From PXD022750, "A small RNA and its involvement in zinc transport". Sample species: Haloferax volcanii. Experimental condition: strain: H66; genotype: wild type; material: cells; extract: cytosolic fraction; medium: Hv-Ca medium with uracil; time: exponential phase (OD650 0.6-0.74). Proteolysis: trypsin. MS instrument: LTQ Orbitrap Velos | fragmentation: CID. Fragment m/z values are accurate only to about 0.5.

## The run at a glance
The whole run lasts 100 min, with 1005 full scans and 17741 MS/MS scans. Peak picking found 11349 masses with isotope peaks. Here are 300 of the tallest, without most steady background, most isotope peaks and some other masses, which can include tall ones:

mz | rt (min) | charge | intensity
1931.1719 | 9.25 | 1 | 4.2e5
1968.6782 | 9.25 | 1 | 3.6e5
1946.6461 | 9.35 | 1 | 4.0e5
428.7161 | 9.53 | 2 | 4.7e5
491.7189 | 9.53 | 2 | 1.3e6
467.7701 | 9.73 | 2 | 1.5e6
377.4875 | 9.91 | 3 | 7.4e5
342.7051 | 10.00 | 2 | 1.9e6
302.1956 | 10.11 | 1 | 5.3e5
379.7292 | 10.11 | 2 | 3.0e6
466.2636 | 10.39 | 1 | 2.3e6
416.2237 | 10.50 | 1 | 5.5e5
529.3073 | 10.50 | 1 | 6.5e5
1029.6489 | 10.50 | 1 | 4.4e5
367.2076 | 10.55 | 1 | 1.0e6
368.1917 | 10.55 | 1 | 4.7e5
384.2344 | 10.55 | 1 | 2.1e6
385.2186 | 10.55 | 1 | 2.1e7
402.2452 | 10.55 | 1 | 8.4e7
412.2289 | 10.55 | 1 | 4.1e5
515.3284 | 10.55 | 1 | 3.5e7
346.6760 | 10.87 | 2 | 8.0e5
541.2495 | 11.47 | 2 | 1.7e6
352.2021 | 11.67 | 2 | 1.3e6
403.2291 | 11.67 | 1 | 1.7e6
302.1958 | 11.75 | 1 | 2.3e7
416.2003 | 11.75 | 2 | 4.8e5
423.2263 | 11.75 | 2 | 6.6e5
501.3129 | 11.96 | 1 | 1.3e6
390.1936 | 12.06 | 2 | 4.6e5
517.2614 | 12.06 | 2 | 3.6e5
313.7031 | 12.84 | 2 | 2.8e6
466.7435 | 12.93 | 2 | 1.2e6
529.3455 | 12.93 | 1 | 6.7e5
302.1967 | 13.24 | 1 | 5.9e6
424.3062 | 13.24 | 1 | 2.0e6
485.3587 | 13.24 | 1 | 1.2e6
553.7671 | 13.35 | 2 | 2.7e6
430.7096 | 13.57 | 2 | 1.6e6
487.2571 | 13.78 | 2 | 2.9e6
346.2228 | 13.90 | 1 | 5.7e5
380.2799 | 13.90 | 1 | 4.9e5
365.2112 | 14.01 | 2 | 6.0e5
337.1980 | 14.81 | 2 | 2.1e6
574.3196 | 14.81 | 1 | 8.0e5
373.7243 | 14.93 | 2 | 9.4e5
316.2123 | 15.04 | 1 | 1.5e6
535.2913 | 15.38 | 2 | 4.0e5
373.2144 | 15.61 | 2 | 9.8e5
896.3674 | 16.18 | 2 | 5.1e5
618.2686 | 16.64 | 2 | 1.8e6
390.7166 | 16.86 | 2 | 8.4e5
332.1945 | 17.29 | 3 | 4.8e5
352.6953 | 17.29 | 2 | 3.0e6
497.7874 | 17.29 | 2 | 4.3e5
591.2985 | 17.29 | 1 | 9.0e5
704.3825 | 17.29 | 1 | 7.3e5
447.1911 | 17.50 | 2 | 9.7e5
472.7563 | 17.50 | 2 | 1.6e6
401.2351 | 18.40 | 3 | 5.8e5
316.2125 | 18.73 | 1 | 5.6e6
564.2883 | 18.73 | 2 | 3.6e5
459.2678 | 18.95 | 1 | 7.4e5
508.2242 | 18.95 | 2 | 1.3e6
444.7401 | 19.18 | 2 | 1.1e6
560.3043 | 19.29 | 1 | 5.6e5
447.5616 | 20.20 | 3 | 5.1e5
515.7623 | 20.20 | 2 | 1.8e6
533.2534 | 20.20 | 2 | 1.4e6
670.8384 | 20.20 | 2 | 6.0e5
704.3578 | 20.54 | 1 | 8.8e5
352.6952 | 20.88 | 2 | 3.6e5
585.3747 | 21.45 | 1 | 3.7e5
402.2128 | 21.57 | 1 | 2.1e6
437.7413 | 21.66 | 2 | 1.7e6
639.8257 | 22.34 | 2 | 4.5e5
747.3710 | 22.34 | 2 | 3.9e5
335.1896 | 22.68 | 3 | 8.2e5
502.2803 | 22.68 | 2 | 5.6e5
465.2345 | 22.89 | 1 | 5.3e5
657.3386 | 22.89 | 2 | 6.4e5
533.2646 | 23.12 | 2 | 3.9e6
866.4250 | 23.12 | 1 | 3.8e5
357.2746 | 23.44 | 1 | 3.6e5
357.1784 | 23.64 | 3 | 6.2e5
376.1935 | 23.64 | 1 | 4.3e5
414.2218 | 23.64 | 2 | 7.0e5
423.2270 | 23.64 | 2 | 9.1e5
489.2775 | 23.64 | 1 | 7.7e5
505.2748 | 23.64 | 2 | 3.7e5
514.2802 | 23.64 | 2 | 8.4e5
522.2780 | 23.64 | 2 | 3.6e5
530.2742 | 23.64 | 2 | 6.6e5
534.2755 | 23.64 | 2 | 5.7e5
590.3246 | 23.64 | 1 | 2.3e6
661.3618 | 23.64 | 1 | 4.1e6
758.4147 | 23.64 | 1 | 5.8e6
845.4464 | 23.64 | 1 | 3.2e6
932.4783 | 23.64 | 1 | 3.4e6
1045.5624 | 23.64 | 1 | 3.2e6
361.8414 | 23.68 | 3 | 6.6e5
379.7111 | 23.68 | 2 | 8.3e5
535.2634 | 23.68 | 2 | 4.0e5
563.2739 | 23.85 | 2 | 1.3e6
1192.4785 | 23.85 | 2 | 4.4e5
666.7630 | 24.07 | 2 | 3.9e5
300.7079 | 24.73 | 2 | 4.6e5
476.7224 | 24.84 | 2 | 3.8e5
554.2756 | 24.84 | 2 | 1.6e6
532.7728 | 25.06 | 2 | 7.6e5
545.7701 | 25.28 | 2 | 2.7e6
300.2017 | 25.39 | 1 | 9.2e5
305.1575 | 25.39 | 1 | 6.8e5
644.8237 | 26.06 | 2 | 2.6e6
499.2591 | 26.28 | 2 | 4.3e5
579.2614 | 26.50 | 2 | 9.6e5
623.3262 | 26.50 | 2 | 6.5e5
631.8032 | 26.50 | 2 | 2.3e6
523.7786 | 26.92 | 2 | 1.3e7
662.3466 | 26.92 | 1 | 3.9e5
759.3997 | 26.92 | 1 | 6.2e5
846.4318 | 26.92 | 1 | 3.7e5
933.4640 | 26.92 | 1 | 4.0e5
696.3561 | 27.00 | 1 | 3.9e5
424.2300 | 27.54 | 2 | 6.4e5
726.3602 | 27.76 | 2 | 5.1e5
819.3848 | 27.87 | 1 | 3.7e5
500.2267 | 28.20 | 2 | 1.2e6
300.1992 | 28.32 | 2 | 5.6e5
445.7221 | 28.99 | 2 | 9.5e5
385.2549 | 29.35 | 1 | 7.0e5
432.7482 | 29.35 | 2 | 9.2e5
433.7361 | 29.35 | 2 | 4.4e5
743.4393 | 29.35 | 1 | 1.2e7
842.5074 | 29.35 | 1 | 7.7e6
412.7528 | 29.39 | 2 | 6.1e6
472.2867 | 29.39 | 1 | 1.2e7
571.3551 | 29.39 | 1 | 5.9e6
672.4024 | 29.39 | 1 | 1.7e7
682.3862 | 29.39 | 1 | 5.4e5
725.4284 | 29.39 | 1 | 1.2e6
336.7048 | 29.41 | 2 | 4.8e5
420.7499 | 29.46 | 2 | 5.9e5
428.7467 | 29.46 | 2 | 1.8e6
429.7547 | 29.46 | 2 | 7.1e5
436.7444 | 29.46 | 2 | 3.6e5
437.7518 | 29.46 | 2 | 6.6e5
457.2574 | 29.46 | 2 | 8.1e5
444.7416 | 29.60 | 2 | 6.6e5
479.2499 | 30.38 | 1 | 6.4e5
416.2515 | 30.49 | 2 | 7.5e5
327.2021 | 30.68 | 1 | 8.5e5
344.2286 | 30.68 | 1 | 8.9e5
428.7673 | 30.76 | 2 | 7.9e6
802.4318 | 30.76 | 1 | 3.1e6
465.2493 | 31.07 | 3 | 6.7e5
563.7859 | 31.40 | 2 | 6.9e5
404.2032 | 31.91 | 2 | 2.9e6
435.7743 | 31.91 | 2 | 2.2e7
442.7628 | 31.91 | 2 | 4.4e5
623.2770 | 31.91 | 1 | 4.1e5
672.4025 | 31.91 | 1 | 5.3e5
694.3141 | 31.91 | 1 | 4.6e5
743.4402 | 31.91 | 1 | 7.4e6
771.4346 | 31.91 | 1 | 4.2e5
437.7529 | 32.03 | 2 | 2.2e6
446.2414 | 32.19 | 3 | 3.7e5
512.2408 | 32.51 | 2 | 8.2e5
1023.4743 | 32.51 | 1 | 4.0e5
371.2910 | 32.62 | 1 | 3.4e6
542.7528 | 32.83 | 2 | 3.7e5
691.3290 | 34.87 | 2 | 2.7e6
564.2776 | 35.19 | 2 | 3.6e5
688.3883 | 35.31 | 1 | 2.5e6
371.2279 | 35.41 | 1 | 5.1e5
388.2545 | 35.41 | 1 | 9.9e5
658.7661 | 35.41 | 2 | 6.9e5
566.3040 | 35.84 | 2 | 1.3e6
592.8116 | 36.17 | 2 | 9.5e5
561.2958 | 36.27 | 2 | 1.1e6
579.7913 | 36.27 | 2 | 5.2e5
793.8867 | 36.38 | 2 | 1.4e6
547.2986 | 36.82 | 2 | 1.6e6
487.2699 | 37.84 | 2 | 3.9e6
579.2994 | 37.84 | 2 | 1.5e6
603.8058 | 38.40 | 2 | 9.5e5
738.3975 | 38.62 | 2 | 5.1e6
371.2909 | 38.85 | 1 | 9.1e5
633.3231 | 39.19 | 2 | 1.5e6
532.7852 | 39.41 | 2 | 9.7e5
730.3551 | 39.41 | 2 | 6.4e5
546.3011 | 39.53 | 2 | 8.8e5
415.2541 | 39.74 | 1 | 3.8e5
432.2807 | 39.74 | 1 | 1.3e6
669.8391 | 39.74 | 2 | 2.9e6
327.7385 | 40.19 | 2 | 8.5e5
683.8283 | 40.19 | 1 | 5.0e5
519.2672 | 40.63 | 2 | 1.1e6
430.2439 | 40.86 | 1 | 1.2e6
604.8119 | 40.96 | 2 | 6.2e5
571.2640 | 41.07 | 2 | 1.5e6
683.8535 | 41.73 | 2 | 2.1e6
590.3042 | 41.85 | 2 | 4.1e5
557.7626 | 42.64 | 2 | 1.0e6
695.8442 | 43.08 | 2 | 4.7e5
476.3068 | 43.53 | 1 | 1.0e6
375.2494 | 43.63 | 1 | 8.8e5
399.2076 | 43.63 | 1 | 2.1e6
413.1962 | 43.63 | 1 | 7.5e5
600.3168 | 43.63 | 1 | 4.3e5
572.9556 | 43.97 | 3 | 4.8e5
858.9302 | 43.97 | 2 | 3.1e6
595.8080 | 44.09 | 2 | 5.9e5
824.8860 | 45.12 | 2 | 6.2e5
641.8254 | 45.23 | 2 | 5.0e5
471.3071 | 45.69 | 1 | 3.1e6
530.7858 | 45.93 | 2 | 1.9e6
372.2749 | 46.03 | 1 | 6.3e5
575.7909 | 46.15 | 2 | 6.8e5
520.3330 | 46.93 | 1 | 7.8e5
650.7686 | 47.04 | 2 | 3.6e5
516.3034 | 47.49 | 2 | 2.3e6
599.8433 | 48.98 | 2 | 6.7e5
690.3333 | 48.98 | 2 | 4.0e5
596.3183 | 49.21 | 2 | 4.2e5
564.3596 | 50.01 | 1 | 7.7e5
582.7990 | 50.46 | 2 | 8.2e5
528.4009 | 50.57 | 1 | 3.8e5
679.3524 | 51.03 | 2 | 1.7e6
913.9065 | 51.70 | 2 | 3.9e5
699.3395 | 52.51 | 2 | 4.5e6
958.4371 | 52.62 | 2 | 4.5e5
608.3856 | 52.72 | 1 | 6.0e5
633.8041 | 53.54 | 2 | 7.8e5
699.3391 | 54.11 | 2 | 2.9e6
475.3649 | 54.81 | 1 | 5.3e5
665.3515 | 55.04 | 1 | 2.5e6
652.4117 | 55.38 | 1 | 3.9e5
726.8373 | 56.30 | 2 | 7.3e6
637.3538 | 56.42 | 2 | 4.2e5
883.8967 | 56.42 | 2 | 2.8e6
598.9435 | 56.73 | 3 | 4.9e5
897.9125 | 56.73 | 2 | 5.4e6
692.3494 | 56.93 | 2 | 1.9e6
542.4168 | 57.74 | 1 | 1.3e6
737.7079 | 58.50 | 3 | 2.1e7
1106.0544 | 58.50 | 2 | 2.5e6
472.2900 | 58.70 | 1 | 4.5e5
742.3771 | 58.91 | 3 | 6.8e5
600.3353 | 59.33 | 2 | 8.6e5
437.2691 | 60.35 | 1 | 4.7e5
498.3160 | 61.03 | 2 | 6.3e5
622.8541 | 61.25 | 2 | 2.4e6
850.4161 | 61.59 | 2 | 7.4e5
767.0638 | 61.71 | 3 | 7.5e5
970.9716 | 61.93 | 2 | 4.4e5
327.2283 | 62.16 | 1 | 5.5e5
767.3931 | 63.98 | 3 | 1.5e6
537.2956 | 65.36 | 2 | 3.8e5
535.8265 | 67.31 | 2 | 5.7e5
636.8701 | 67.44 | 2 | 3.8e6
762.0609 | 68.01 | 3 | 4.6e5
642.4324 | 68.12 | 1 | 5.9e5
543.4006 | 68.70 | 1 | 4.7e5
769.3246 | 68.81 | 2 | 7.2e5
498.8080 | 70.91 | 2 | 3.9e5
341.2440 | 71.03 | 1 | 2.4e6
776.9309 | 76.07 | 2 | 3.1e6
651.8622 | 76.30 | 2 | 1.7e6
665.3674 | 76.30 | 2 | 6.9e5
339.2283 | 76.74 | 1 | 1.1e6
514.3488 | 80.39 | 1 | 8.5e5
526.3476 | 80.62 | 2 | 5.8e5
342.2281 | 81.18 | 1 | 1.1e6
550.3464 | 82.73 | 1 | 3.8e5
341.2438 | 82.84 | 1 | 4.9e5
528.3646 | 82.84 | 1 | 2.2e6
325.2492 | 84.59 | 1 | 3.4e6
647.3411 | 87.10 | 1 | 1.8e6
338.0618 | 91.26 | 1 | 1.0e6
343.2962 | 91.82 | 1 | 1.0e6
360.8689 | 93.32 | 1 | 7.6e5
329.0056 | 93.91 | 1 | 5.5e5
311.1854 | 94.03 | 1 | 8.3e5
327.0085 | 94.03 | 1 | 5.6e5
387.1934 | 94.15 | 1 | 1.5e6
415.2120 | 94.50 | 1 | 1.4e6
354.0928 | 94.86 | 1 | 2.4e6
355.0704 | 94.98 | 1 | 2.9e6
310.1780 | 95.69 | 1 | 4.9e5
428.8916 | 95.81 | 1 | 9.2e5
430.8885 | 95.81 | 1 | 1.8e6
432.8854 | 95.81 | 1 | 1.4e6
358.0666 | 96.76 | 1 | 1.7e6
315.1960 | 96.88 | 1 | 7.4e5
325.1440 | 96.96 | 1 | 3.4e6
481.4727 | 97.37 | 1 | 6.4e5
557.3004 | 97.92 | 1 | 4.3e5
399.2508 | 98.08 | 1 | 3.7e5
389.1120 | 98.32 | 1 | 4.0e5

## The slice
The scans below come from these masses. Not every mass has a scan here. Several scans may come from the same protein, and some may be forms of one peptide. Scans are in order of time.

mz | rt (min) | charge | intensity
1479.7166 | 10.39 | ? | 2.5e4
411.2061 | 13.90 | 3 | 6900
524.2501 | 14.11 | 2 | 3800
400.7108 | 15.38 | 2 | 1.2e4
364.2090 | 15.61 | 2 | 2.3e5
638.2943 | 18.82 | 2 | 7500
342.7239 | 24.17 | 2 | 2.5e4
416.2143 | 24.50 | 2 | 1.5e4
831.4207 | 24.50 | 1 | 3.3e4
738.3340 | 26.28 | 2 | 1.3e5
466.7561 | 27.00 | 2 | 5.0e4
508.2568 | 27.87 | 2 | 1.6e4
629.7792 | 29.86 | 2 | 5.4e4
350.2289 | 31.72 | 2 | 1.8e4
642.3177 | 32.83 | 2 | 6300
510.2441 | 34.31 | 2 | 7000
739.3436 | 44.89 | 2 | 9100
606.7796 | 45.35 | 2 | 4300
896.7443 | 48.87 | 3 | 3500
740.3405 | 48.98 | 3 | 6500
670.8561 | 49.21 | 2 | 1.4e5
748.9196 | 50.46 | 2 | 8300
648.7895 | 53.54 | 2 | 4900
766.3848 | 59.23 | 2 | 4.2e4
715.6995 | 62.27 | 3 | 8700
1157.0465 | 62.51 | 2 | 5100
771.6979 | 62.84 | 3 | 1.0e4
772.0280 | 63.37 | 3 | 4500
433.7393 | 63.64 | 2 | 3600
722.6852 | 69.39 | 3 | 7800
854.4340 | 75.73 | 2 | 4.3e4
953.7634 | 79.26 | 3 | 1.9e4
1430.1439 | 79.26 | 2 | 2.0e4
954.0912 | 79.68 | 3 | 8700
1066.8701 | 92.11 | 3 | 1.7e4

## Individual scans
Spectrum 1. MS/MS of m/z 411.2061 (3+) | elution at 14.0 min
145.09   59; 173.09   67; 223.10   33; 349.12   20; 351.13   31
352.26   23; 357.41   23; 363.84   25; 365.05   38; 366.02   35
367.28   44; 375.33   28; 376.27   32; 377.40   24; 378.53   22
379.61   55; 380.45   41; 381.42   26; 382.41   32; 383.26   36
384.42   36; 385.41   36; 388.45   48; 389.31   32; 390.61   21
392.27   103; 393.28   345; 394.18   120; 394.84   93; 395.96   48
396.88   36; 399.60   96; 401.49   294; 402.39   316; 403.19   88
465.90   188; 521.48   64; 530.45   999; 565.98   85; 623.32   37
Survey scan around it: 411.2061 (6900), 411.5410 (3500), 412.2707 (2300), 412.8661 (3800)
Peptide call: TAEGDGGEALRR
ID confidence: near certain
Protein: DNA repair and recombination protein RadB (radB, A0A6C0UUY7)
Fragment assignments: 530.45 y10^2; 465.90 y9^2; 394.84 b9^2; 565.98 y11^2; 173.09 b2; 145.09 a2

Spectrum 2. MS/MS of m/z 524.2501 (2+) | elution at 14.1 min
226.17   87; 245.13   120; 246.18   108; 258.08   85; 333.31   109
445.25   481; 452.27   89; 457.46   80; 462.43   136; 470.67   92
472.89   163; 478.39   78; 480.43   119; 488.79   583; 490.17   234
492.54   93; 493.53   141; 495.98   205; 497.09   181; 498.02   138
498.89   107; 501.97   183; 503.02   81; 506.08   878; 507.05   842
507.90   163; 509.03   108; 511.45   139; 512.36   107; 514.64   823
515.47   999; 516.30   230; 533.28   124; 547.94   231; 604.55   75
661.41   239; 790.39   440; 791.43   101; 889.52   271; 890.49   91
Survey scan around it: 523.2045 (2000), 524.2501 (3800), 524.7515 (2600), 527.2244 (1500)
Peptide call: SAVEQAEGEK
ID confidence: near certain
Protein: SPFH/Band 7/PHB domain protein (JK351_13785, A0A8T5C5A1)
Fragment assignments: 515.47 p-18^2; 445.25 y8^2 or y4-17; 790.39 y7; 889.52 y8; 661.41 y6; 462.43 y4; 533.28 y5; 333.31 y3; 791.43 y7+i; 890.49 y8+i

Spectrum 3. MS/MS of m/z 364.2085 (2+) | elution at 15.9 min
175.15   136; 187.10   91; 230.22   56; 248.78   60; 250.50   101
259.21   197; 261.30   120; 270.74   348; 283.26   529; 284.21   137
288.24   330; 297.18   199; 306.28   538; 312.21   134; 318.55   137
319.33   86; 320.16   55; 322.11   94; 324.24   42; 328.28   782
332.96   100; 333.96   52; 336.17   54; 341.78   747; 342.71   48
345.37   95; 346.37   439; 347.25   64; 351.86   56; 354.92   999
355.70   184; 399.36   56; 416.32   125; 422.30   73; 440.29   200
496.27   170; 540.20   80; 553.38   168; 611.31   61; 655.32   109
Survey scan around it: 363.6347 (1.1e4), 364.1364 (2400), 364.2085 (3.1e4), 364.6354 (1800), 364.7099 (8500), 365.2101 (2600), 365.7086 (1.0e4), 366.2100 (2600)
Peptide call: ADPGVIR
ID confidence: very likely
Protein: Diadenylate cyclase (dacZ, D4GZM5)
Fragment assignments: 354.92 p-18^2; 288.24 y2; 440.29 b5; 553.38 b6; 284.21 b3; 175.15 y1; 187.10 b2; 422.30 b5-18

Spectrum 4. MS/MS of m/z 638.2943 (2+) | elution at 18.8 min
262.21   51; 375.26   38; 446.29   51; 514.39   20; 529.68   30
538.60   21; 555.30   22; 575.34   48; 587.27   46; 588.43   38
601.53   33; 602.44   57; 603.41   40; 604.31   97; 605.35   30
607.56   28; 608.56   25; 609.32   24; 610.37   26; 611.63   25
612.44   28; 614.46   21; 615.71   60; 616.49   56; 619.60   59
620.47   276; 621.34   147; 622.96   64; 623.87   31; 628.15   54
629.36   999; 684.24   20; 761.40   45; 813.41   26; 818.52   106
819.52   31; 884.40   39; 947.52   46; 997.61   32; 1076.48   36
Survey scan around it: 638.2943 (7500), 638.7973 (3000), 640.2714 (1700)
Peptide call: QAEEGGEEAISR
ID confidence: near certain
Protein: DUF7313 domain-containing protein (FQA18_17575, A0A558G164)
Fragment assignments: 629.36 p-18^2; 818.52 y8; 446.29 y4; 262.21 y2; 575.34 y5; 947.52 y9; 761.40 y7; 884.40 b9-17; 375.26 y3; 1076.48 y10; 819.52 y8+i; 813.41 b8-17; 555.30 b6-17; 684.24 b7-17

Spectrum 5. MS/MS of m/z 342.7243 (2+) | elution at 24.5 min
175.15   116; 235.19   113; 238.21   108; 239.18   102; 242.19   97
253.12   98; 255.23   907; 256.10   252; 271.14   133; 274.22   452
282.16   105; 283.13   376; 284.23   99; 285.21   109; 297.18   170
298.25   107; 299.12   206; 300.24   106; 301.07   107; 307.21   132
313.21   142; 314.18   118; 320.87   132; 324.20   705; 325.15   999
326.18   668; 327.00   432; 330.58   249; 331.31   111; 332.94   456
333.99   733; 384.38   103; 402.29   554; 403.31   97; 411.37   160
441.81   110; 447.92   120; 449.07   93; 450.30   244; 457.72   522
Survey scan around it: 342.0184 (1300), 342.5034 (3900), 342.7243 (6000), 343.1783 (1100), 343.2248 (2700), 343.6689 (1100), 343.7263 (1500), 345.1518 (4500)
Peptide call: no peptide assigned

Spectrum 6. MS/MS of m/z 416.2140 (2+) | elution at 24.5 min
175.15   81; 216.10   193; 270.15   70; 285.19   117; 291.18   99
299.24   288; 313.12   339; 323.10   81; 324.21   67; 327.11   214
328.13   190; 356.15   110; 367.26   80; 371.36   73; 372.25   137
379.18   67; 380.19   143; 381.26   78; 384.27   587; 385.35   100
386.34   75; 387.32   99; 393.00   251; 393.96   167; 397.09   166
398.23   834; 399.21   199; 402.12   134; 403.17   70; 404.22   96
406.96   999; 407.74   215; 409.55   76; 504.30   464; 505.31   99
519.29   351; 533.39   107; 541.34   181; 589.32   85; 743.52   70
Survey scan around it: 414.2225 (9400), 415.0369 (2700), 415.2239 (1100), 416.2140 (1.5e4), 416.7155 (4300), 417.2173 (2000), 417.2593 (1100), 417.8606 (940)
Peptide call: GAALVENSA
ID confidence: very likely
Protein: N-acetyltransferase (FQA18_15130, A0A6C0UWZ8)
Fragment assignments: 406.96 p-18^2; 519.29 y5; 313.12 b4; 541.34 b6; 402.12 y4-18; 291.18 y3

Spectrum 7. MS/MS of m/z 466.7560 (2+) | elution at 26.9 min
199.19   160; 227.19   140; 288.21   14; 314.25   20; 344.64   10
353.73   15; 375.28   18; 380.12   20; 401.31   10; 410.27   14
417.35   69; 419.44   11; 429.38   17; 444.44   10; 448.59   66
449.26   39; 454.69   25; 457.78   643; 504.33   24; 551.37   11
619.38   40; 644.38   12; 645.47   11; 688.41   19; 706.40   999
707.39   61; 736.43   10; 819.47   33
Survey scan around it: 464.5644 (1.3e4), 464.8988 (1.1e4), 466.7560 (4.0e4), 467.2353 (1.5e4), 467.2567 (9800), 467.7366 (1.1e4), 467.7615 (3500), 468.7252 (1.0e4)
Peptide call: LLSDETVR
ID confidence: near certain
Protein: Winged helix-turn-helix transcriptional regulator (FQA18_15905, A0A558G7F8)
Fragment assignments: 706.40 y6; 457.78 p-18^2; 199.19 a2; 227.19 b2; 707.39 y6+i; 619.38 y5; 819.47 y7; 504.33 y4; 375.28 y3

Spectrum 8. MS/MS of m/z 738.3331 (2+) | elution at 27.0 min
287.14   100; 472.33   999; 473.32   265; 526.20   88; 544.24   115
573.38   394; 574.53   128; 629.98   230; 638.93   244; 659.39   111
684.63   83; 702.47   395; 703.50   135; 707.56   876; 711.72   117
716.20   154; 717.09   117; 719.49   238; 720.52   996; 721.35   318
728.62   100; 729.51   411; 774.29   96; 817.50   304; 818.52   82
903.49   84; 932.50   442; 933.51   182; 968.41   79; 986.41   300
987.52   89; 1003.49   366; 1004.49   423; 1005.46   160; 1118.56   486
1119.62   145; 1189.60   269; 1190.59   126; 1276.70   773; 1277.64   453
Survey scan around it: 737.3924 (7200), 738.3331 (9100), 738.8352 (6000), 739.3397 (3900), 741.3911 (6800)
Peptide call: AQSADADDETPLSR
ID confidence: near certain
Protein: 6-carboxy-5,6,7,8-tetrahydropterin synthase (FQA18_09105, A0A558GB15)
Fragment assignments: 472.33 y4; 1276.70 y12; 1118.56 y10; 1277.64 y12+i; 932.50 y8; 1004.49 b10; 729.51 p-18^2; 702.47 y6; 573.38 y5; 1003.49 y9; 817.50 y7; 986.41 b10-18; 1189.60 y11; 638.93 y12^2; 629.98 y12-18^2; 933.51 y8+i; 1005.46 b10+i; 1119.62 y10+i; 703.50 y6+i; 574.53 y5+i; 1190.59 y11+i; 544.24 b6; 659.39 b7; 287.14 b3; 774.29 b8; 987.52 b10-18+i; 526.20 b6-18; 903.49 b9; 818.52 y7+i

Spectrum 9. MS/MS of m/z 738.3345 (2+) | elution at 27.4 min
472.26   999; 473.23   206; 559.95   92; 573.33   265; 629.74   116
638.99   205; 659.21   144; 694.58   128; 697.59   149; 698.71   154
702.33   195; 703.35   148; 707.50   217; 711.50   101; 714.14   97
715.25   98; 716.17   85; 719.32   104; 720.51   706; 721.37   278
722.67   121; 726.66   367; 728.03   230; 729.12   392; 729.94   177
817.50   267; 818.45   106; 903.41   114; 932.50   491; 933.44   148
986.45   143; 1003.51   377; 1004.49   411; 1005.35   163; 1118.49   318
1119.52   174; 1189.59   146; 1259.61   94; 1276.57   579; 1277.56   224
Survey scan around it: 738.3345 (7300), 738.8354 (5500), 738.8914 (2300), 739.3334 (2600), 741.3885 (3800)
The same precursor as scan 8 and at about the same time. The peaks in common include scan 8's y6, y7, y8, y9, y10, y11, y12 and y12^2.
Peptide call: AQSADADDETPLSR
ID confidence: near certain
Protein: 6-carboxy-5,6,7,8-tetrahydropterin synthase (FQA18_09105, A0A558GB15)
Fragment assignments: 472.26 y4; 1276.57 y12; 932.50 y8; 1004.49 b10; 729.12 p-18^2; 1003.51 y9; 1118.49 y10; 817.50 y7; 573.33 y5; 1277.56 y12+i; 473.23 b5; 638.99 y12^2; 702.33 y6; 1119.52 y10+i; 1005.35 b10+i; 933.44 y8+i; 1189.59 y11; 659.21 b7; 986.45 y9-17 or b10-18; 903.41 b9; 818.45 y7+i; 559.95 y10^2

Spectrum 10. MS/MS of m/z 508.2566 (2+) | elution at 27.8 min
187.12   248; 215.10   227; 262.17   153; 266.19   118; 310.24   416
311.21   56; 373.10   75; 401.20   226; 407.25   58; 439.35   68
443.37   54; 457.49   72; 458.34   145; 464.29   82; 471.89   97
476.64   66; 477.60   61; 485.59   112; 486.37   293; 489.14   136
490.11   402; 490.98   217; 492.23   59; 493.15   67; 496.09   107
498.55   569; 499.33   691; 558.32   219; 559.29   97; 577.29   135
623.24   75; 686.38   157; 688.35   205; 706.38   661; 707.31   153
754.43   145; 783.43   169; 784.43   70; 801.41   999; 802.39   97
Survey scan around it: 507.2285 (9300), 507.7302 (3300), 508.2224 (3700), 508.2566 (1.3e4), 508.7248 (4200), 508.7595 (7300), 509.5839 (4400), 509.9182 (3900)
Peptide call: VPIVDDDSR
ID confidence: toss-up
Protein: Inosine-5'-monophosphate dehydrogenase (guaB1, D4GX92), if the peptide is right
Fragment assignments: 499.33 p-18^2; 706.38 y6; 310.24 b3; 688.35 y6-18; 707.31 y6+i; 262.17 y2; 754.43 b7; 492.23 y4

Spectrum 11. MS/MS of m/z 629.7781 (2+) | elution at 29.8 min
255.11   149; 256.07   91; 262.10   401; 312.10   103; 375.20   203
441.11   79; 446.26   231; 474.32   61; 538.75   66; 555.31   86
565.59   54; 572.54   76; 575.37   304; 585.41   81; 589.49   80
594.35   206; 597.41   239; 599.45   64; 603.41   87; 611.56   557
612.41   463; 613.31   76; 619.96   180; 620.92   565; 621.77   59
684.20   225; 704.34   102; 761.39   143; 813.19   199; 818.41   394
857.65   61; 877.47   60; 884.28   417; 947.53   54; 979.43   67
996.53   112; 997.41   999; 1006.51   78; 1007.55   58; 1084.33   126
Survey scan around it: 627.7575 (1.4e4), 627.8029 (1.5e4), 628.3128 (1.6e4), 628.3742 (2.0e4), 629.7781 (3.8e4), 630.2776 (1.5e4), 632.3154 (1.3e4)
Compared with scan 4, this peptide measures about 17.03 Da lighter. The peaks in common include that scan's y2, y3, y4, y5, y7, y8 and y9.
Peptide call: (pyro)-QAEEGGEEAISR
ID confidence: near certain
Protein: DUF7313 domain-containing protein (FQA18_17575, A0A558G164)
Fragment assignments: 997.41 b10; 620.92 p-18^2; 884.28 b9; 262.10 y2; 818.41 y8; 575.37 y5; 446.26 y4; 684.20 b7; 375.20 y3; 813.19 b8; 761.39 y7; 1084.33 b11; 312.10 b3; 704.34 y6; 555.31 b6; 441.11 b4; 979.43 b10-18; 538.75 y10^2; 474.32 y9^2; 947.53 y9

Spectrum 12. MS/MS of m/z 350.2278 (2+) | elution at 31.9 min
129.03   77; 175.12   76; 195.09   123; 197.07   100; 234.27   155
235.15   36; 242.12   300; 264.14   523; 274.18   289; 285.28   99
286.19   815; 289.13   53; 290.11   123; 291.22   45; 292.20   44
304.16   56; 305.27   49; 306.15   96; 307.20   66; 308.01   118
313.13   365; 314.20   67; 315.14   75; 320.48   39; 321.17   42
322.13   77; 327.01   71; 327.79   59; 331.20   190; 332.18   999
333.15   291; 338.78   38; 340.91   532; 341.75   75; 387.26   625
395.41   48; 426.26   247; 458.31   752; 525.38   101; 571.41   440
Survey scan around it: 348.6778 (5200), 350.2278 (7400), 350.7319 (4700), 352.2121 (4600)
Peptide call: GALALVR
ID confidence: near certain
Protein: Winged helix-turn-helix transcriptional regulator (FQA18_15905, A0A558G7F8)
Fragment assignments: 286.19 y5^2; 458.31 y4; 387.26 y3; 340.91 p-18^2; 571.41 y5; 313.13 b4; 242.12 b3; 274.18 y2; 426.26 b5; 525.38 b6; 129.03 b2; 175.12 y1

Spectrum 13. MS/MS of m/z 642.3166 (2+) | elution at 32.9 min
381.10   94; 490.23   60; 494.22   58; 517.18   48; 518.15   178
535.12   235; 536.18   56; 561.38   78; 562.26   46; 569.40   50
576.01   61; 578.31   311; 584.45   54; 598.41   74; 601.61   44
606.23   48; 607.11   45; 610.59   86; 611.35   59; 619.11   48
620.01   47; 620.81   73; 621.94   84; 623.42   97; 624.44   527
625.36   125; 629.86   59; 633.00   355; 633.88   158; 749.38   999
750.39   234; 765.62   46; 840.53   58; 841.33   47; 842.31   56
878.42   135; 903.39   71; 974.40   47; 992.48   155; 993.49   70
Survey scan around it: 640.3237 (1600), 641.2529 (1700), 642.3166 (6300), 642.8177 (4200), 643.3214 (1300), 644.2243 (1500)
Peptide call: GAYNEPASIAYK
ID confidence: near certain
Protein: proline dehydrogenase (JK351_00420, A0A8T5CJN6)
Fragment assignments: 749.38 y7; 633.00 p-18^2; 578.31 y10^2; 535.12 b5; 750.39 y7+i; 518.15 b5-17; 992.48 y9; 878.42 y8; 381.10 y3; 903.39 b9; 993.49 y9+i; 494.22 y4; 536.18 b5+i; 517.18 b5-18; 974.40 b10

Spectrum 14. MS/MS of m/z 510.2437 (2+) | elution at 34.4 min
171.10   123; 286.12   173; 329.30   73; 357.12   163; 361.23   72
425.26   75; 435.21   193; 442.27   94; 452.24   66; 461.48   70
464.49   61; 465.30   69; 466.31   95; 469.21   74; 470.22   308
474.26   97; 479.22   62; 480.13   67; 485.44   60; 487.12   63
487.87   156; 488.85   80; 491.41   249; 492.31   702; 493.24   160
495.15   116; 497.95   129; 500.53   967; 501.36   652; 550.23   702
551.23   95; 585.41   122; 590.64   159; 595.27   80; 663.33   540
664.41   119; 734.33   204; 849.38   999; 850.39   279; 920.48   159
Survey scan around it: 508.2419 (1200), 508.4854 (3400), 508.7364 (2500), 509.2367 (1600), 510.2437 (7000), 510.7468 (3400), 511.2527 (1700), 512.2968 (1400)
Peptide call: VADALDMER
ID confidence: near certain
Protein: HD domain-containing protein (G3A49_09035, A0A8T5CHU9)
Fragment assignments: 849.38 y7; 550.23 y4; 663.33 y5; 470.22 b5; 850.39 y7+i; 734.33 y6; 435.21 y3; 286.12 b3; 357.12 b4; 920.48 y8; 171.10 b2; 585.41 b6; 664.41 y5+i; 551.23 y4+i; 442.27 a5; 425.26 y7^2; 452.24 b5-18

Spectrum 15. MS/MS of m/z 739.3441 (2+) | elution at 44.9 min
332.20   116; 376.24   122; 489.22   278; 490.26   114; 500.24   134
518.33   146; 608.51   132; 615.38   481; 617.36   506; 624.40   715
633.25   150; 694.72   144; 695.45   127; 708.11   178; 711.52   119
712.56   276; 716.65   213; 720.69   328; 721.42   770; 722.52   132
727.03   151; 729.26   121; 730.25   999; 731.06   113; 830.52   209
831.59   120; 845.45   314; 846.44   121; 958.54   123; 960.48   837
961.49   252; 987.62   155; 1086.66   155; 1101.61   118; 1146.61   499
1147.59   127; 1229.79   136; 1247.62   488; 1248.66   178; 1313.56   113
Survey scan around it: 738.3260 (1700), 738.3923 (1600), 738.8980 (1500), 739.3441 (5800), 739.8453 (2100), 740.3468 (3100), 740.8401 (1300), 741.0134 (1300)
Peptide call: TETWDDINEQVK
ID confidence: near certain
Protein: Helix-turn-helix domain-containing protein (JK351_17855, A0A8T5CHR6)
Fragment assignments: 960.48 y8; 624.40 y10^2; 617.36 y5; 1146.61 y9; 1247.62 y10; 615.38 b5-18 or y10-18^2; 845.45 y7; 961.49 y8+i; 1248.66 y10+i; 633.25 b5; 518.33 b4; 500.24 b4-18; 1147.59 y9+i; 846.44 y7+i; 332.20 b3; 1313.56 b11-18

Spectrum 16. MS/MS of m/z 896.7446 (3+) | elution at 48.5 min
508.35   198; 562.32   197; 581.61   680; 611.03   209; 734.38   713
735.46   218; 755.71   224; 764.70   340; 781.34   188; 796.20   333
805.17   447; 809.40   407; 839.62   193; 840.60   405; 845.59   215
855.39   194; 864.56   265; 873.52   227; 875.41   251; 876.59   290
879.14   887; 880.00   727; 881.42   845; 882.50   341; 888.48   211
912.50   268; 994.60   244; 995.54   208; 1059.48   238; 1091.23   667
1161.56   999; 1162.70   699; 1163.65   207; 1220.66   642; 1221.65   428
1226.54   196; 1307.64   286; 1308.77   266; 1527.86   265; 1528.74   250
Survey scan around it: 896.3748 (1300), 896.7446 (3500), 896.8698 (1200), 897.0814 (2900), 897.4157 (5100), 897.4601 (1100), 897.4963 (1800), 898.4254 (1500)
Peptide call: YLKEDNEDEEYVPEGVEAATPYK
ID confidence: toss-up
Protein: Inosine-5'-monophosphate dehydrogenase (guaB1, D4GX92), if the peptide is right
Fragment assignments: 1161.56 y11; 1162.70 y11+i; 581.61 y11^2; 1091.23 b19^2; 805.17 y21^3; 764.70 b12^2; 1527.86 b12; 875.41 b7-17; 1528.74 b12+i; 508.35 y4; 562.32 y5-17

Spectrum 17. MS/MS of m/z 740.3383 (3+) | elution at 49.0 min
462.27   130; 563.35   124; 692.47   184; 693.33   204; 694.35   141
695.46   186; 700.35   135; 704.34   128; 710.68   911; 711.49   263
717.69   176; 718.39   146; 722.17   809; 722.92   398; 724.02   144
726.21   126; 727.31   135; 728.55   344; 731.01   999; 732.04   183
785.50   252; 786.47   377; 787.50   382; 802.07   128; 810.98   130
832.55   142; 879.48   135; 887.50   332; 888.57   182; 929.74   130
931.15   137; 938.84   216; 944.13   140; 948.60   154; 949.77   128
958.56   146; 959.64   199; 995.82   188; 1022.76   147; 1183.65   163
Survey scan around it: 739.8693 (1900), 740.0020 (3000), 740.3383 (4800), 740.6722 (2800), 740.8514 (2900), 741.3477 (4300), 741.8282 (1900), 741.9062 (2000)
Peptide call: EVNPSADVQQAMEQQ(deam)TSAER
ID confidence: toss-up
Could also be: EVNPSADVQQ(deam)AMEQQTSAER (long shot); EVNPSADVQQAMEQ(deam)QTSAER (long shot); EVNPSADVQ(deam)QAMEQQTSAER (long shot)
Localization is not certain.
Protein: SPFH/Band 7/PHB domain protein (JK351_13785, A0A8T5C5A1), if the peptide is right
Fragment assignments (first sequence): 938.84 y17^2; 995.82 y18^2; 692.47 y6; 958.56 b18^2; 700.35 b13^2; 879.48 b16^2; 462.27 y4; 704.34 y12^2; 563.35 y5

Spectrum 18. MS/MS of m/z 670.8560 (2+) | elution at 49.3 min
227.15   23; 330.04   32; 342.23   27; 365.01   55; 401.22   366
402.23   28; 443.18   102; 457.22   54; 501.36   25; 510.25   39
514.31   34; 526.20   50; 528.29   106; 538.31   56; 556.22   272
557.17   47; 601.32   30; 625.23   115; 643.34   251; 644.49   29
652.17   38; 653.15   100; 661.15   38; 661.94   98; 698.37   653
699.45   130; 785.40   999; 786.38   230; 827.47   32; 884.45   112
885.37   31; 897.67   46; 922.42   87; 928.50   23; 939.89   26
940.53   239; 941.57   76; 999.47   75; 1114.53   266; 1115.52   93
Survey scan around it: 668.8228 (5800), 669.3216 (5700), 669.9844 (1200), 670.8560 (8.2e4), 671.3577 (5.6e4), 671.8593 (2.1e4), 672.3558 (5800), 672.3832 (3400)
Peptide call: LLDDVSPSLPER
ID confidence: near certain
Protein: Winged helix-turn-helix transcriptional regulator (FQA18_15905, A0A558G7F8)
Fragment assignments: 785.40 y7; 698.37 y6; 401.22 y3; 556.22 b5; 1114.53 y10; 643.34 b6; 940.53 b9; 786.38 y7+i; 699.45 y6+i; 625.23 b6-18; 884.45 y8; 528.29 a5; 443.18 y8^2; 661.94 p-18^2; 1115.52 y10+i; 922.42 b9-18; 941.57 b9+i; 999.47 y9; 538.31 b5-18; 457.22 b4; 557.17 b5+i; 514.31 y4; 827.47 b8; 885.37 y8+i; 601.32 y5; 644.49 b6+i; 402.23 y3+i; 342.23 b3; 227.15 b2

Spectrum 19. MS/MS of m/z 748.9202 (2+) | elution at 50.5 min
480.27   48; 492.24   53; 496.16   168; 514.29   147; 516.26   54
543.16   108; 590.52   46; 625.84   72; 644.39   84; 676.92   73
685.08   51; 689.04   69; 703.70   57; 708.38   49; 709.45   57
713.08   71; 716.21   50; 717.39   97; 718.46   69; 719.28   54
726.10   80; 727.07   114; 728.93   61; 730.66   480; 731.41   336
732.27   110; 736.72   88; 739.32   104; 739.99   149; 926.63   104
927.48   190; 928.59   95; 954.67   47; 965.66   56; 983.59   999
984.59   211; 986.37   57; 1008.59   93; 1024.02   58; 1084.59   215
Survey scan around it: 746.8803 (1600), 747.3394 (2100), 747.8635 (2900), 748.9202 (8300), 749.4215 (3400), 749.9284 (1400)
Peptide call: EVALTPELTPTVAR
ID confidence: very likely
Protein: Histidine--tRNA ligase (hisS, A0A8T5CMZ2)
Fragment assignments: 983.59 y9; 1084.59 y10; 984.59 y9+i; 496.16 b5-18; 739.99 p-18^2; 514.29 b5; 543.16 y5 or y10^2; 644.39 y6; 965.66 y9-18; 492.24 y9^2

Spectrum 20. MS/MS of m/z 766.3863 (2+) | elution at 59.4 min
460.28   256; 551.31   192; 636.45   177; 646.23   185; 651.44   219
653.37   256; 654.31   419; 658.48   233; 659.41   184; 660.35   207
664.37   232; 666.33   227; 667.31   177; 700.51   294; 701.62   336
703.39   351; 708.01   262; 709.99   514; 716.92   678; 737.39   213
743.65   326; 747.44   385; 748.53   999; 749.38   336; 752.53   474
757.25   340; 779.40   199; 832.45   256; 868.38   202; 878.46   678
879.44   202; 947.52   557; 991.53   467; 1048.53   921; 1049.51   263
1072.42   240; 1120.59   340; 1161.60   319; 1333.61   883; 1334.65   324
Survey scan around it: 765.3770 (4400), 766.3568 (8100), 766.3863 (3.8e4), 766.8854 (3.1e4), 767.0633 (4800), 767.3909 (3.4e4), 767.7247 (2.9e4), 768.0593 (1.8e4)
Peptide call: VVGDLTDEGWVVDK
ID confidence: near certain
Protein: 6-carboxy-5,6,7,8-tetrahydropterin synthase (FQA18_09105, A0A558GB15)
Fragment assignments: 1048.53 y9; 1333.61 y12; 716.92 y13^2; 947.52 y8; 703.39 y6; 757.25 p-18^2; 1334.65 y12+i; 1161.60 y10; 700.51 b7; 1049.51 y9+i; 708.01 y13-18^2; 460.28 y4; 832.45 y7; 1072.42 b10; 658.48 y12-18^2; 868.38 b9-18; 646.23 y5

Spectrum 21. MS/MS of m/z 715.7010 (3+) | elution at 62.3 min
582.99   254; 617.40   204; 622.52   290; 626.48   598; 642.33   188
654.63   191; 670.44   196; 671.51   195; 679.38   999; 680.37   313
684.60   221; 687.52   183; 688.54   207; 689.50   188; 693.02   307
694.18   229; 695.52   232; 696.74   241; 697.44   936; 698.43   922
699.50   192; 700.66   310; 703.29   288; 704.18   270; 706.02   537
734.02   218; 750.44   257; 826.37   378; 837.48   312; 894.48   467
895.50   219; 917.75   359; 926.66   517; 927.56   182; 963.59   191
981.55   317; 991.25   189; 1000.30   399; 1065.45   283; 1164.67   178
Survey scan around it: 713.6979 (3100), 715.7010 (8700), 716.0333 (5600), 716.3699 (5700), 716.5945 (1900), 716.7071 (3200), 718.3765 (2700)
Peptide call: IADVHADLTEVSGSAGQSLFK
ID confidence: near certain
Protein: Fructose-bisphosphate aldolase class 2 (fba, D4GYE0)
Fragment assignments: 679.38 y6; 626.48 b12^2; 926.66 b19^2; 894.48 y9; 1000.30 b20^2; 826.37 b17^2; 981.55 y10; 680.37 y6+i; 837.48 y8; 622.52 y5; 1065.45 b10; 750.44 y7; 582.99 b11^2 or y17^3; 895.50 y9+i; 734.02 b15^2; 617.40 b12-18^2; 654.63 y19^3 or b13^2; 991.25 b20-18^2; 1164.67 b11

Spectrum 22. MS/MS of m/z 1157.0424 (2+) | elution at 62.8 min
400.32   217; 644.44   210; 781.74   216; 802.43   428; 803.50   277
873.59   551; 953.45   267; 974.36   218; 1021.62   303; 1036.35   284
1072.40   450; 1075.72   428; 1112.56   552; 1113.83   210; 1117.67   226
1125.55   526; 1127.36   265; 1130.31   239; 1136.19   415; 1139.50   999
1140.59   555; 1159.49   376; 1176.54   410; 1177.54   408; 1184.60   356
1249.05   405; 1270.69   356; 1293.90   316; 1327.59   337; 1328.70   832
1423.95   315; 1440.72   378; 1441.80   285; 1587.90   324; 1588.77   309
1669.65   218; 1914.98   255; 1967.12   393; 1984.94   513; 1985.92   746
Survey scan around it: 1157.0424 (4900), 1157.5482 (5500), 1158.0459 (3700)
Peptide call: AVAAGADAVM(ox)LGSYFAGTDEAPGR
ID confidence: near certain
Protein: Inosine-5'-monophosphate dehydrogenase (guaB1, D4GX92)
Fragment assignments: 1985.92 b21+i; 1112.56 b13-18 or y23-18^2; 873.59 b10 or y9; 1984.94 b21; 1072.40 y22^2; 802.43 y8; 1440.72 y14; 1270.69 y12; 1327.59 y13; 1587.90 y15; 1293.90 b14; 1588.77 y15+i; 1441.80 y14+i; 1036.35 y21^2; 803.50 y8+i; 1669.65 b18 or y16-17; 400.32 y4; 644.44 y6

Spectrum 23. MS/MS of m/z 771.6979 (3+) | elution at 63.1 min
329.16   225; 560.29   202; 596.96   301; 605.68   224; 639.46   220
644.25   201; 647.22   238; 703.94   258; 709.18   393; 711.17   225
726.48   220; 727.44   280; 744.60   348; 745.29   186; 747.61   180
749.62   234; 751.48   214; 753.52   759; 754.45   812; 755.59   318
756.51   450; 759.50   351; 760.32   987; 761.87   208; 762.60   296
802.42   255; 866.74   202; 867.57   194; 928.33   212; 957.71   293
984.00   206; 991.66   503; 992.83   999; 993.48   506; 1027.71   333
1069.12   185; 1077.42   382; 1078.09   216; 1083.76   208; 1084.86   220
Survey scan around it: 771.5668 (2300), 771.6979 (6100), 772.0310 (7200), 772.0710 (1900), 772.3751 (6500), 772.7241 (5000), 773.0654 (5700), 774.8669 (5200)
Peptide call: AVAAGADAVM(ox)LGSYFAGTDEAPGR
ID confidence: toss-up
Protein: Inosine-5'-monophosphate dehydrogenase (guaB1, D4GX92), if the peptide is right
Fragment assignments: 992.83 b21^2; 756.51 b16^2; 957.71 b20^2; 802.42 y8; 647.22 b14^2; 329.16 y3; 726.48 b9; 984.00 b21-18^2; 644.25 y6; 745.29 y7; 747.61 b16-18^2

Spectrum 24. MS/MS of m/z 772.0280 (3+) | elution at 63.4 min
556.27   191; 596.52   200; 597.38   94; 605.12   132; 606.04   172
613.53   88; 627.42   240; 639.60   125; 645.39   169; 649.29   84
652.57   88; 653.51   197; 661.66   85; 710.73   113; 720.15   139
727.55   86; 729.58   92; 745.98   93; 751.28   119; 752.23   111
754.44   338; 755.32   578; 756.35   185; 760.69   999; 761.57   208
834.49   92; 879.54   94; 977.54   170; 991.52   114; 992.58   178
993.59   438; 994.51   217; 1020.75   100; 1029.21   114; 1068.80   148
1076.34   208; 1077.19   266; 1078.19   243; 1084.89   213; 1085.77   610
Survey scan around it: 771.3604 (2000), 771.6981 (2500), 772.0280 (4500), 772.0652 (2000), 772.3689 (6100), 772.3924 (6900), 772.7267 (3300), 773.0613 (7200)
Peptide call: no confident match

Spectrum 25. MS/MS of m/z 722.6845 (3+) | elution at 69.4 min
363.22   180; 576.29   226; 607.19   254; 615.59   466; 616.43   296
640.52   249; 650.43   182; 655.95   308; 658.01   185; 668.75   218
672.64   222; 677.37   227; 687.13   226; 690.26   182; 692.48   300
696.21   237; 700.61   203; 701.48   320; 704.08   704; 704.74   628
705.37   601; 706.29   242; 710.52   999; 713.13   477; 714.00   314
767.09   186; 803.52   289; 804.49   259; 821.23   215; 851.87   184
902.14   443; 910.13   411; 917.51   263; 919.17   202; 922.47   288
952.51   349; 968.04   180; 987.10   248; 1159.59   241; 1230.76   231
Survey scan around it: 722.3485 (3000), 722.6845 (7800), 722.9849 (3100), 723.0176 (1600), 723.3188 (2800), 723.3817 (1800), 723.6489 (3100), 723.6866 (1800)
Peptide call: unknown

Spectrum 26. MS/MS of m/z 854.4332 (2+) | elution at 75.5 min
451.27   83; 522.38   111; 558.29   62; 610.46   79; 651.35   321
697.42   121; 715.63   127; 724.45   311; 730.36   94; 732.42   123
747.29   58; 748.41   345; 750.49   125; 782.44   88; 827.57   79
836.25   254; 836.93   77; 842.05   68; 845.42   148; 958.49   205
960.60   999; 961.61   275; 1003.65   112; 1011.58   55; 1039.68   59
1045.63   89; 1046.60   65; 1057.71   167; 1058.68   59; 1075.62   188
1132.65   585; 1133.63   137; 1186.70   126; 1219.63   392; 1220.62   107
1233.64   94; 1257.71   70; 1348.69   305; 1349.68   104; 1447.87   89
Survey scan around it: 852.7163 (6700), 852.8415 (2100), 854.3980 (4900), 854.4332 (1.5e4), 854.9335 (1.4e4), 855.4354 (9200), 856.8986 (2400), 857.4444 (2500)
Peptide call: FLVESGDPLVEAFER
ID confidence: near certain
Protein: 6-carboxy-5,6,7,8-tetrahydropterin synthase (FQA18_09105, A0A558GB15)
Fragment assignments: 960.60 y8; 1132.65 y10; 1219.63 y11; 748.41 b7; 651.35 y5; 724.45 y13^2; 1348.69 y12; 961.61 y8+i; 958.49 b9; 1075.62 y9; 1057.71 b10; 1133.63 y10+i; 715.63 y13-18^2; 1186.70 b11; 750.49 y6; 732.42 y6-18; 522.38 y4; 1220.62 y11+i; 1349.68 y12+i; 730.36 b7-18; 1447.87 y13; 451.27 y3; 827.57 b8-18; 610.46 y11^2; 1257.71 b12; 558.29 b5-18; 1039.68 b10-18

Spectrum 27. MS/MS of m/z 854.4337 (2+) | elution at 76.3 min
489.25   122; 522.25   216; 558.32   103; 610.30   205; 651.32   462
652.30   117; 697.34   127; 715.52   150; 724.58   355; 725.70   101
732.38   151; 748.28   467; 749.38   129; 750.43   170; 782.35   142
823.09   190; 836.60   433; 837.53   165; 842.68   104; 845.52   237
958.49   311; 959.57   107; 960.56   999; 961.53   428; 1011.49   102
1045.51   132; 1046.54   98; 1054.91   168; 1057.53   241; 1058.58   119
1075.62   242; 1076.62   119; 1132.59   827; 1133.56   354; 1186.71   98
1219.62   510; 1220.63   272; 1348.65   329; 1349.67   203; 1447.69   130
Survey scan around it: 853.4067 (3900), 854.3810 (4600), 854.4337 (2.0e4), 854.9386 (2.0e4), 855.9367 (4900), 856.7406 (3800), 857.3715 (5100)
The same precursor as scan 26. Recurring here: scan 26's y8, y9, y10, y11, y11^2, y12, y13 and y13^2.
Peptide call: FLVESGDPLVEAFER
ID confidence: near certain
Protein: 6-carboxy-5,6,7,8-tetrahydropterin synthase (FQA18_09105, A0A558GB15)
Fragment assignments: 960.56 y8; 1132.59 y10; 1219.62 y11; 748.28 b7; 651.32 y5; 961.53 y8+i; 724.58 y13^2; 1133.56 y10+i; 1348.65 y12; 958.49 b9; 1220.63 y11+i; 1075.62 y9; 1057.53 b10; 522.25 y4; 610.30 y11^2; 1349.67 y12+i; 750.43 y6; 732.38 y6-18; 715.52 y13-18^2; 1447.69 y13; 749.38 b7+i; 489.25 b4; 1076.62 y9+i; 652.30 y5+i; 959.57 b9+i; 558.32 b5-18; 1186.71 b11

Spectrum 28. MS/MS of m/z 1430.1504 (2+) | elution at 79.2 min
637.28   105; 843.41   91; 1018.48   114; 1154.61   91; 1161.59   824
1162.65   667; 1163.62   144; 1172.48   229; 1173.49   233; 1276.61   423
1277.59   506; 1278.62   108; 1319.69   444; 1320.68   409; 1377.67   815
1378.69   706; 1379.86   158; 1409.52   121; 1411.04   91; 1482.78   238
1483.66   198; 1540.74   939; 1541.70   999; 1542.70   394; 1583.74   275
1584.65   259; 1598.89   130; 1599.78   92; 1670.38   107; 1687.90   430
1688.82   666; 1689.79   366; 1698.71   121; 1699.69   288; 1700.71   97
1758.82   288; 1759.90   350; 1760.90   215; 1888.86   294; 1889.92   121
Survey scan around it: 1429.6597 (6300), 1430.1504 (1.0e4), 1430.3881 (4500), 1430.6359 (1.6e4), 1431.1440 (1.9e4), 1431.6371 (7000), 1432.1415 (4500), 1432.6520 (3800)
Peptide call: GVEDEIEAEEAFYTDPEQAVEFVDK
ID confidence: very likely
Protein: Fructose-bisphosphate aldolase class 2 (fba, D4GYE0)
Fragment assignments: 1541.70 y13+i; 1540.74 y13; 1161.59 y10; 1377.67 y12; 1378.69 y12+i; 1162.65 y10+i; 1319.69 b12; 1687.90 y14; 1276.61 y11; 1320.68 b12+i; 1759.90 y15+i; 1758.82 y15; 1583.74 b14; 1584.65 b14+i; 1482.78 b13; 1172.48 b11; 1483.66 b13+i; 1698.71 b15; 637.28 y5; 843.41 b8; 1154.61 b11-18

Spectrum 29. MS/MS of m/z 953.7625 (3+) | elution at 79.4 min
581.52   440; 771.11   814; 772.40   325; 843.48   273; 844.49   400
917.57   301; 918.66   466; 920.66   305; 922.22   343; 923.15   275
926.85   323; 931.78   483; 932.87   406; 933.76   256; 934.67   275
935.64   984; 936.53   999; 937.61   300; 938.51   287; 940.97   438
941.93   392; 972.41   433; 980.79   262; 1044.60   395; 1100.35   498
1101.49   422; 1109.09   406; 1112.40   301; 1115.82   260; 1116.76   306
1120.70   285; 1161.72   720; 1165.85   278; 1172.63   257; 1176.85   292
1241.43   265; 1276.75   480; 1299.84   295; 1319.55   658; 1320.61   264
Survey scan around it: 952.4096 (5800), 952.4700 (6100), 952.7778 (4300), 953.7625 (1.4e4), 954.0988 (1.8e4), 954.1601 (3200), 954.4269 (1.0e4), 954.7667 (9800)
Same neutral mass as scan 28, at another charge and at about the same time. Recurring here: that scan's b8, b11, b12, y10 and y11.
Peptide call: GVEDEIEAEEAFYTDPEQAVEFVDK
ID confidence: very likely
Protein: Fructose-bisphosphate aldolase class 2 (fba, D4GYE0)
Fragment assignments: 935.64 y8; 771.11 y13^2; 1161.72 y10; 1319.55 b12; 1276.75 y11; 581.52 y10^2; 972.41 b9; 1109.09 y19^2; 844.49 y14^2; 1044.60 y18^2; 772.40 b7; 1112.40 b20^2; 1299.84 b23^2; 1176.85 b21^2; 1165.85 y20^2; 843.48 b8; 1241.43 b22-18^2; 1320.61 b12+i; 1172.63 b11

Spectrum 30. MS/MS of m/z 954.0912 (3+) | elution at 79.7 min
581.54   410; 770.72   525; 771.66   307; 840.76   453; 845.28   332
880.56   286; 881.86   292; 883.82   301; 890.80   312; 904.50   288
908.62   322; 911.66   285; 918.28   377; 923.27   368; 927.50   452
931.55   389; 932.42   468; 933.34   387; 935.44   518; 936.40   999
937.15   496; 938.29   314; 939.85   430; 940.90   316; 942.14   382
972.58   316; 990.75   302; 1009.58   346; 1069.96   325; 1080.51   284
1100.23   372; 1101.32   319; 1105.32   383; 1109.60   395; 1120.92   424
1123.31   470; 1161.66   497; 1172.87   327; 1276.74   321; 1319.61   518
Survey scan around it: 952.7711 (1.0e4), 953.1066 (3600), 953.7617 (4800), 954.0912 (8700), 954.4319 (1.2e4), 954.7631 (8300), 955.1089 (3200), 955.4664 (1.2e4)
Peptide call: GVEDEIEAEEAFYTDPEQ(deam)AVEFVDK
ID confidence: long shot
Could also be: GVEDEIEAEEAFYTDPEQAVEFVDK at M+1 (long shot)
Deamidation and a 13C precursor both add about 1 Da.
Protein: Fructose-bisphosphate aldolase class 2 (fba, D4GYE0), if the peptide is right
Fragment assignments (first sequence): 936.40 y8; 1319.61 b12; 1109.60 y19^2; 1009.58 y17^2; 845.28 y14^2; 972.58 b9; 880.56 y15^2

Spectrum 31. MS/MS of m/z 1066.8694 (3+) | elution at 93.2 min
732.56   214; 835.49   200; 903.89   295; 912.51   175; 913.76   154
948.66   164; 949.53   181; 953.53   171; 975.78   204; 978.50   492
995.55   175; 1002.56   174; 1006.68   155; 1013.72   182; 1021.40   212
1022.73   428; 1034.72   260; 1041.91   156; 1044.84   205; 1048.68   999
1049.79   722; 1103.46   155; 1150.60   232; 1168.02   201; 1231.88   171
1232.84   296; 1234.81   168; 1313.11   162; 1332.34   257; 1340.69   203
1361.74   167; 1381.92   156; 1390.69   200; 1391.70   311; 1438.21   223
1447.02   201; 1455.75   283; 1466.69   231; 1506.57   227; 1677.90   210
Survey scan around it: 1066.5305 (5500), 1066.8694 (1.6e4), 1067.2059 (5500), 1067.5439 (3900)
Peptide call: TM(ox)PLFEEAVDAGIDATFAAGLLESTLTELR at M+1
ID confidence: toss-up
Protein: Glutamyl-tRNA(Gln) amidotransferase subunit E (gatE, A0A8T5CEV5), if the peptide is right
Fragment assignments: 1455.75 b28^2; 1034.72 b9; 732.56 y6; 1677.90 b16; 1340.69 b26^2; 1447.02 b28-18^2; 1168.02 y23^2; 1390.69 b13; 1231.88 y11; 948.66 y8 or b18^2; 1006.68 a9

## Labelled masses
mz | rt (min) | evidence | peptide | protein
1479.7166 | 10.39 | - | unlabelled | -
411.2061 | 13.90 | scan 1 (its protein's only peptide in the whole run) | TAEGDGGEALRR | radB (rests on one peptide)
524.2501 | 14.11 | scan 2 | SAVEQAEGEK | SPFH/Band 7/PHB domain protein (A0A8T5C5A1)
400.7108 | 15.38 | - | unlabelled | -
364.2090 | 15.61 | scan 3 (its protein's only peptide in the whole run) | ADPGVIR | dacZ (rests on one peptide)
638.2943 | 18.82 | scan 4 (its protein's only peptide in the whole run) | QAEEGGEEAISR | DUF7313 domain-containing protein (A0A558G164) (rests on one peptide)
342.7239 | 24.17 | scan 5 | unlabelled | -
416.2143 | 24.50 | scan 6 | GAALVENSA | N-acetyltransferase (A0A6C0UWZ8)
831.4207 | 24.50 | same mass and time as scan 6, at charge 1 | GAALVENSA | N-acetyltransferase (A0A6C0UWZ8)
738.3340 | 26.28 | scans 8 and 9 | AQSADADDETPLSR | 6-carboxy-5,6,7,8-tetrahydropterin synthase (A0A558GB15)
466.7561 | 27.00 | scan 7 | LLSDETVR | Winged helix-turn-helix transcriptional regulator (A0A558G7F8)
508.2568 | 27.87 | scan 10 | VPIVDDDSR (only a guess) | guaB1, if the peptide is right
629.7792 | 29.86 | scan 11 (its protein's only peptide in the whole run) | (pyro)-QAEEGGEEAISR | DUF7313 domain-containing protein (A0A558G164) (rests on one peptide)
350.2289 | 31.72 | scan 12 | GALALVR | Winged helix-turn-helix transcriptional regulator (A0A558G7F8)
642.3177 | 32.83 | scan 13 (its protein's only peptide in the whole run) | GAYNEPASIAYK | proline dehydrogenase (A0A8T5CJN6) (rests on one peptide)
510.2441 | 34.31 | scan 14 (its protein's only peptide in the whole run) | VADALDMER | HD domain-containing protein (A0A8T5CHU9) (rests on one peptide)
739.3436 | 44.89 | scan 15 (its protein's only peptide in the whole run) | TETWDDINEQVK | Helix-turn-helix domain-containing protein (A0A8T5CHR6) (rests on one peptide)
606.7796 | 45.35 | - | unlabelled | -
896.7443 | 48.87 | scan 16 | YLKEDNEDEEYVPEGVEAATPYK (uncertain) | guaB1, if the peptide is right
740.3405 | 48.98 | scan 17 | EVNPSADVQQAMEQQ(deam)TSAER (uncertain) | SPFH/Band 7/PHB domain protein (A0A8T5C5A1), if the peptide is right
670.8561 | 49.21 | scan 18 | LLDDVSPSLPER | Winged helix-turn-helix transcriptional regulator (A0A558G7F8)
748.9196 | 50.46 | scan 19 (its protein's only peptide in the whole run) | EVALTPELTPTVAR | hisS (rests on one peptide)
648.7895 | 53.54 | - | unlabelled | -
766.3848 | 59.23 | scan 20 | VVGDLTDEGWVVDK | 6-carboxy-5,6,7,8-tetrahydropterin synthase (A0A558GB15)
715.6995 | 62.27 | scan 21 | IADVHADLTEVSGSAGQSLFK | fba
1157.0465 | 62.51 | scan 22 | AVAAGADAVM(ox)LGSYFAGTDEAPGR | guaB1
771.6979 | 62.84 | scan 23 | AVAAGADAVM(ox)LGSYFAGTDEAPGR (uncertain) | guaB1, if the peptide is right
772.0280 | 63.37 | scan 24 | unlabelled | -
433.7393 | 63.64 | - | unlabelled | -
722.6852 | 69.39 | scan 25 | unlabelled | -
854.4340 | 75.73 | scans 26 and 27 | FLVESGDPLVEAFER | 6-carboxy-5,6,7,8-tetrahydropterin synthase (A0A558GB15)
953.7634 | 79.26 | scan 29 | GVEDEIEAEEAFYTDPEQAVEFVDK | fba
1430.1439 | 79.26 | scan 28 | GVEDEIEAEEAFYTDPEQAVEFVDK | fba
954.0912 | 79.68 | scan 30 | GVEDEIEAEEAFYTDPEQ(deam)AVEFVDK (only a guess) | fba, if the peptide is right
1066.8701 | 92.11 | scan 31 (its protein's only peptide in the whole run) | TM(ox)PLFEEAVDAGIDATFAAGLLESTLTELR at M+1 (uncertain) | gatE, if the peptide is right (rests on one peptide)

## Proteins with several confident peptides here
- Scans 7, 12 and 18: 3 peptides of Winged helix-turn-helix transcriptional regulator (FQA18_15905, A0A558G7F8). These scans cover residues 41-48, 69-75 and 144-155 of its 170 residues.
- Scans 8, 9, 20, 26 and 27: 3 peptides of 6-carboxy-5,6,7,8-tetrahydropterin synthase (FQA18_09105, A0A558GB15). These scans cover residues 9-22, 65-78 and 92-106 of its 158 residues.
- Scans 21, 28 and 29: 2 peptides of Fructose-bisphosphate aldolase class 2 (fba, D4GYE0). These scans cover residues 153-177 and 310-330 of its 330 residues. Scan 30 may belong here too.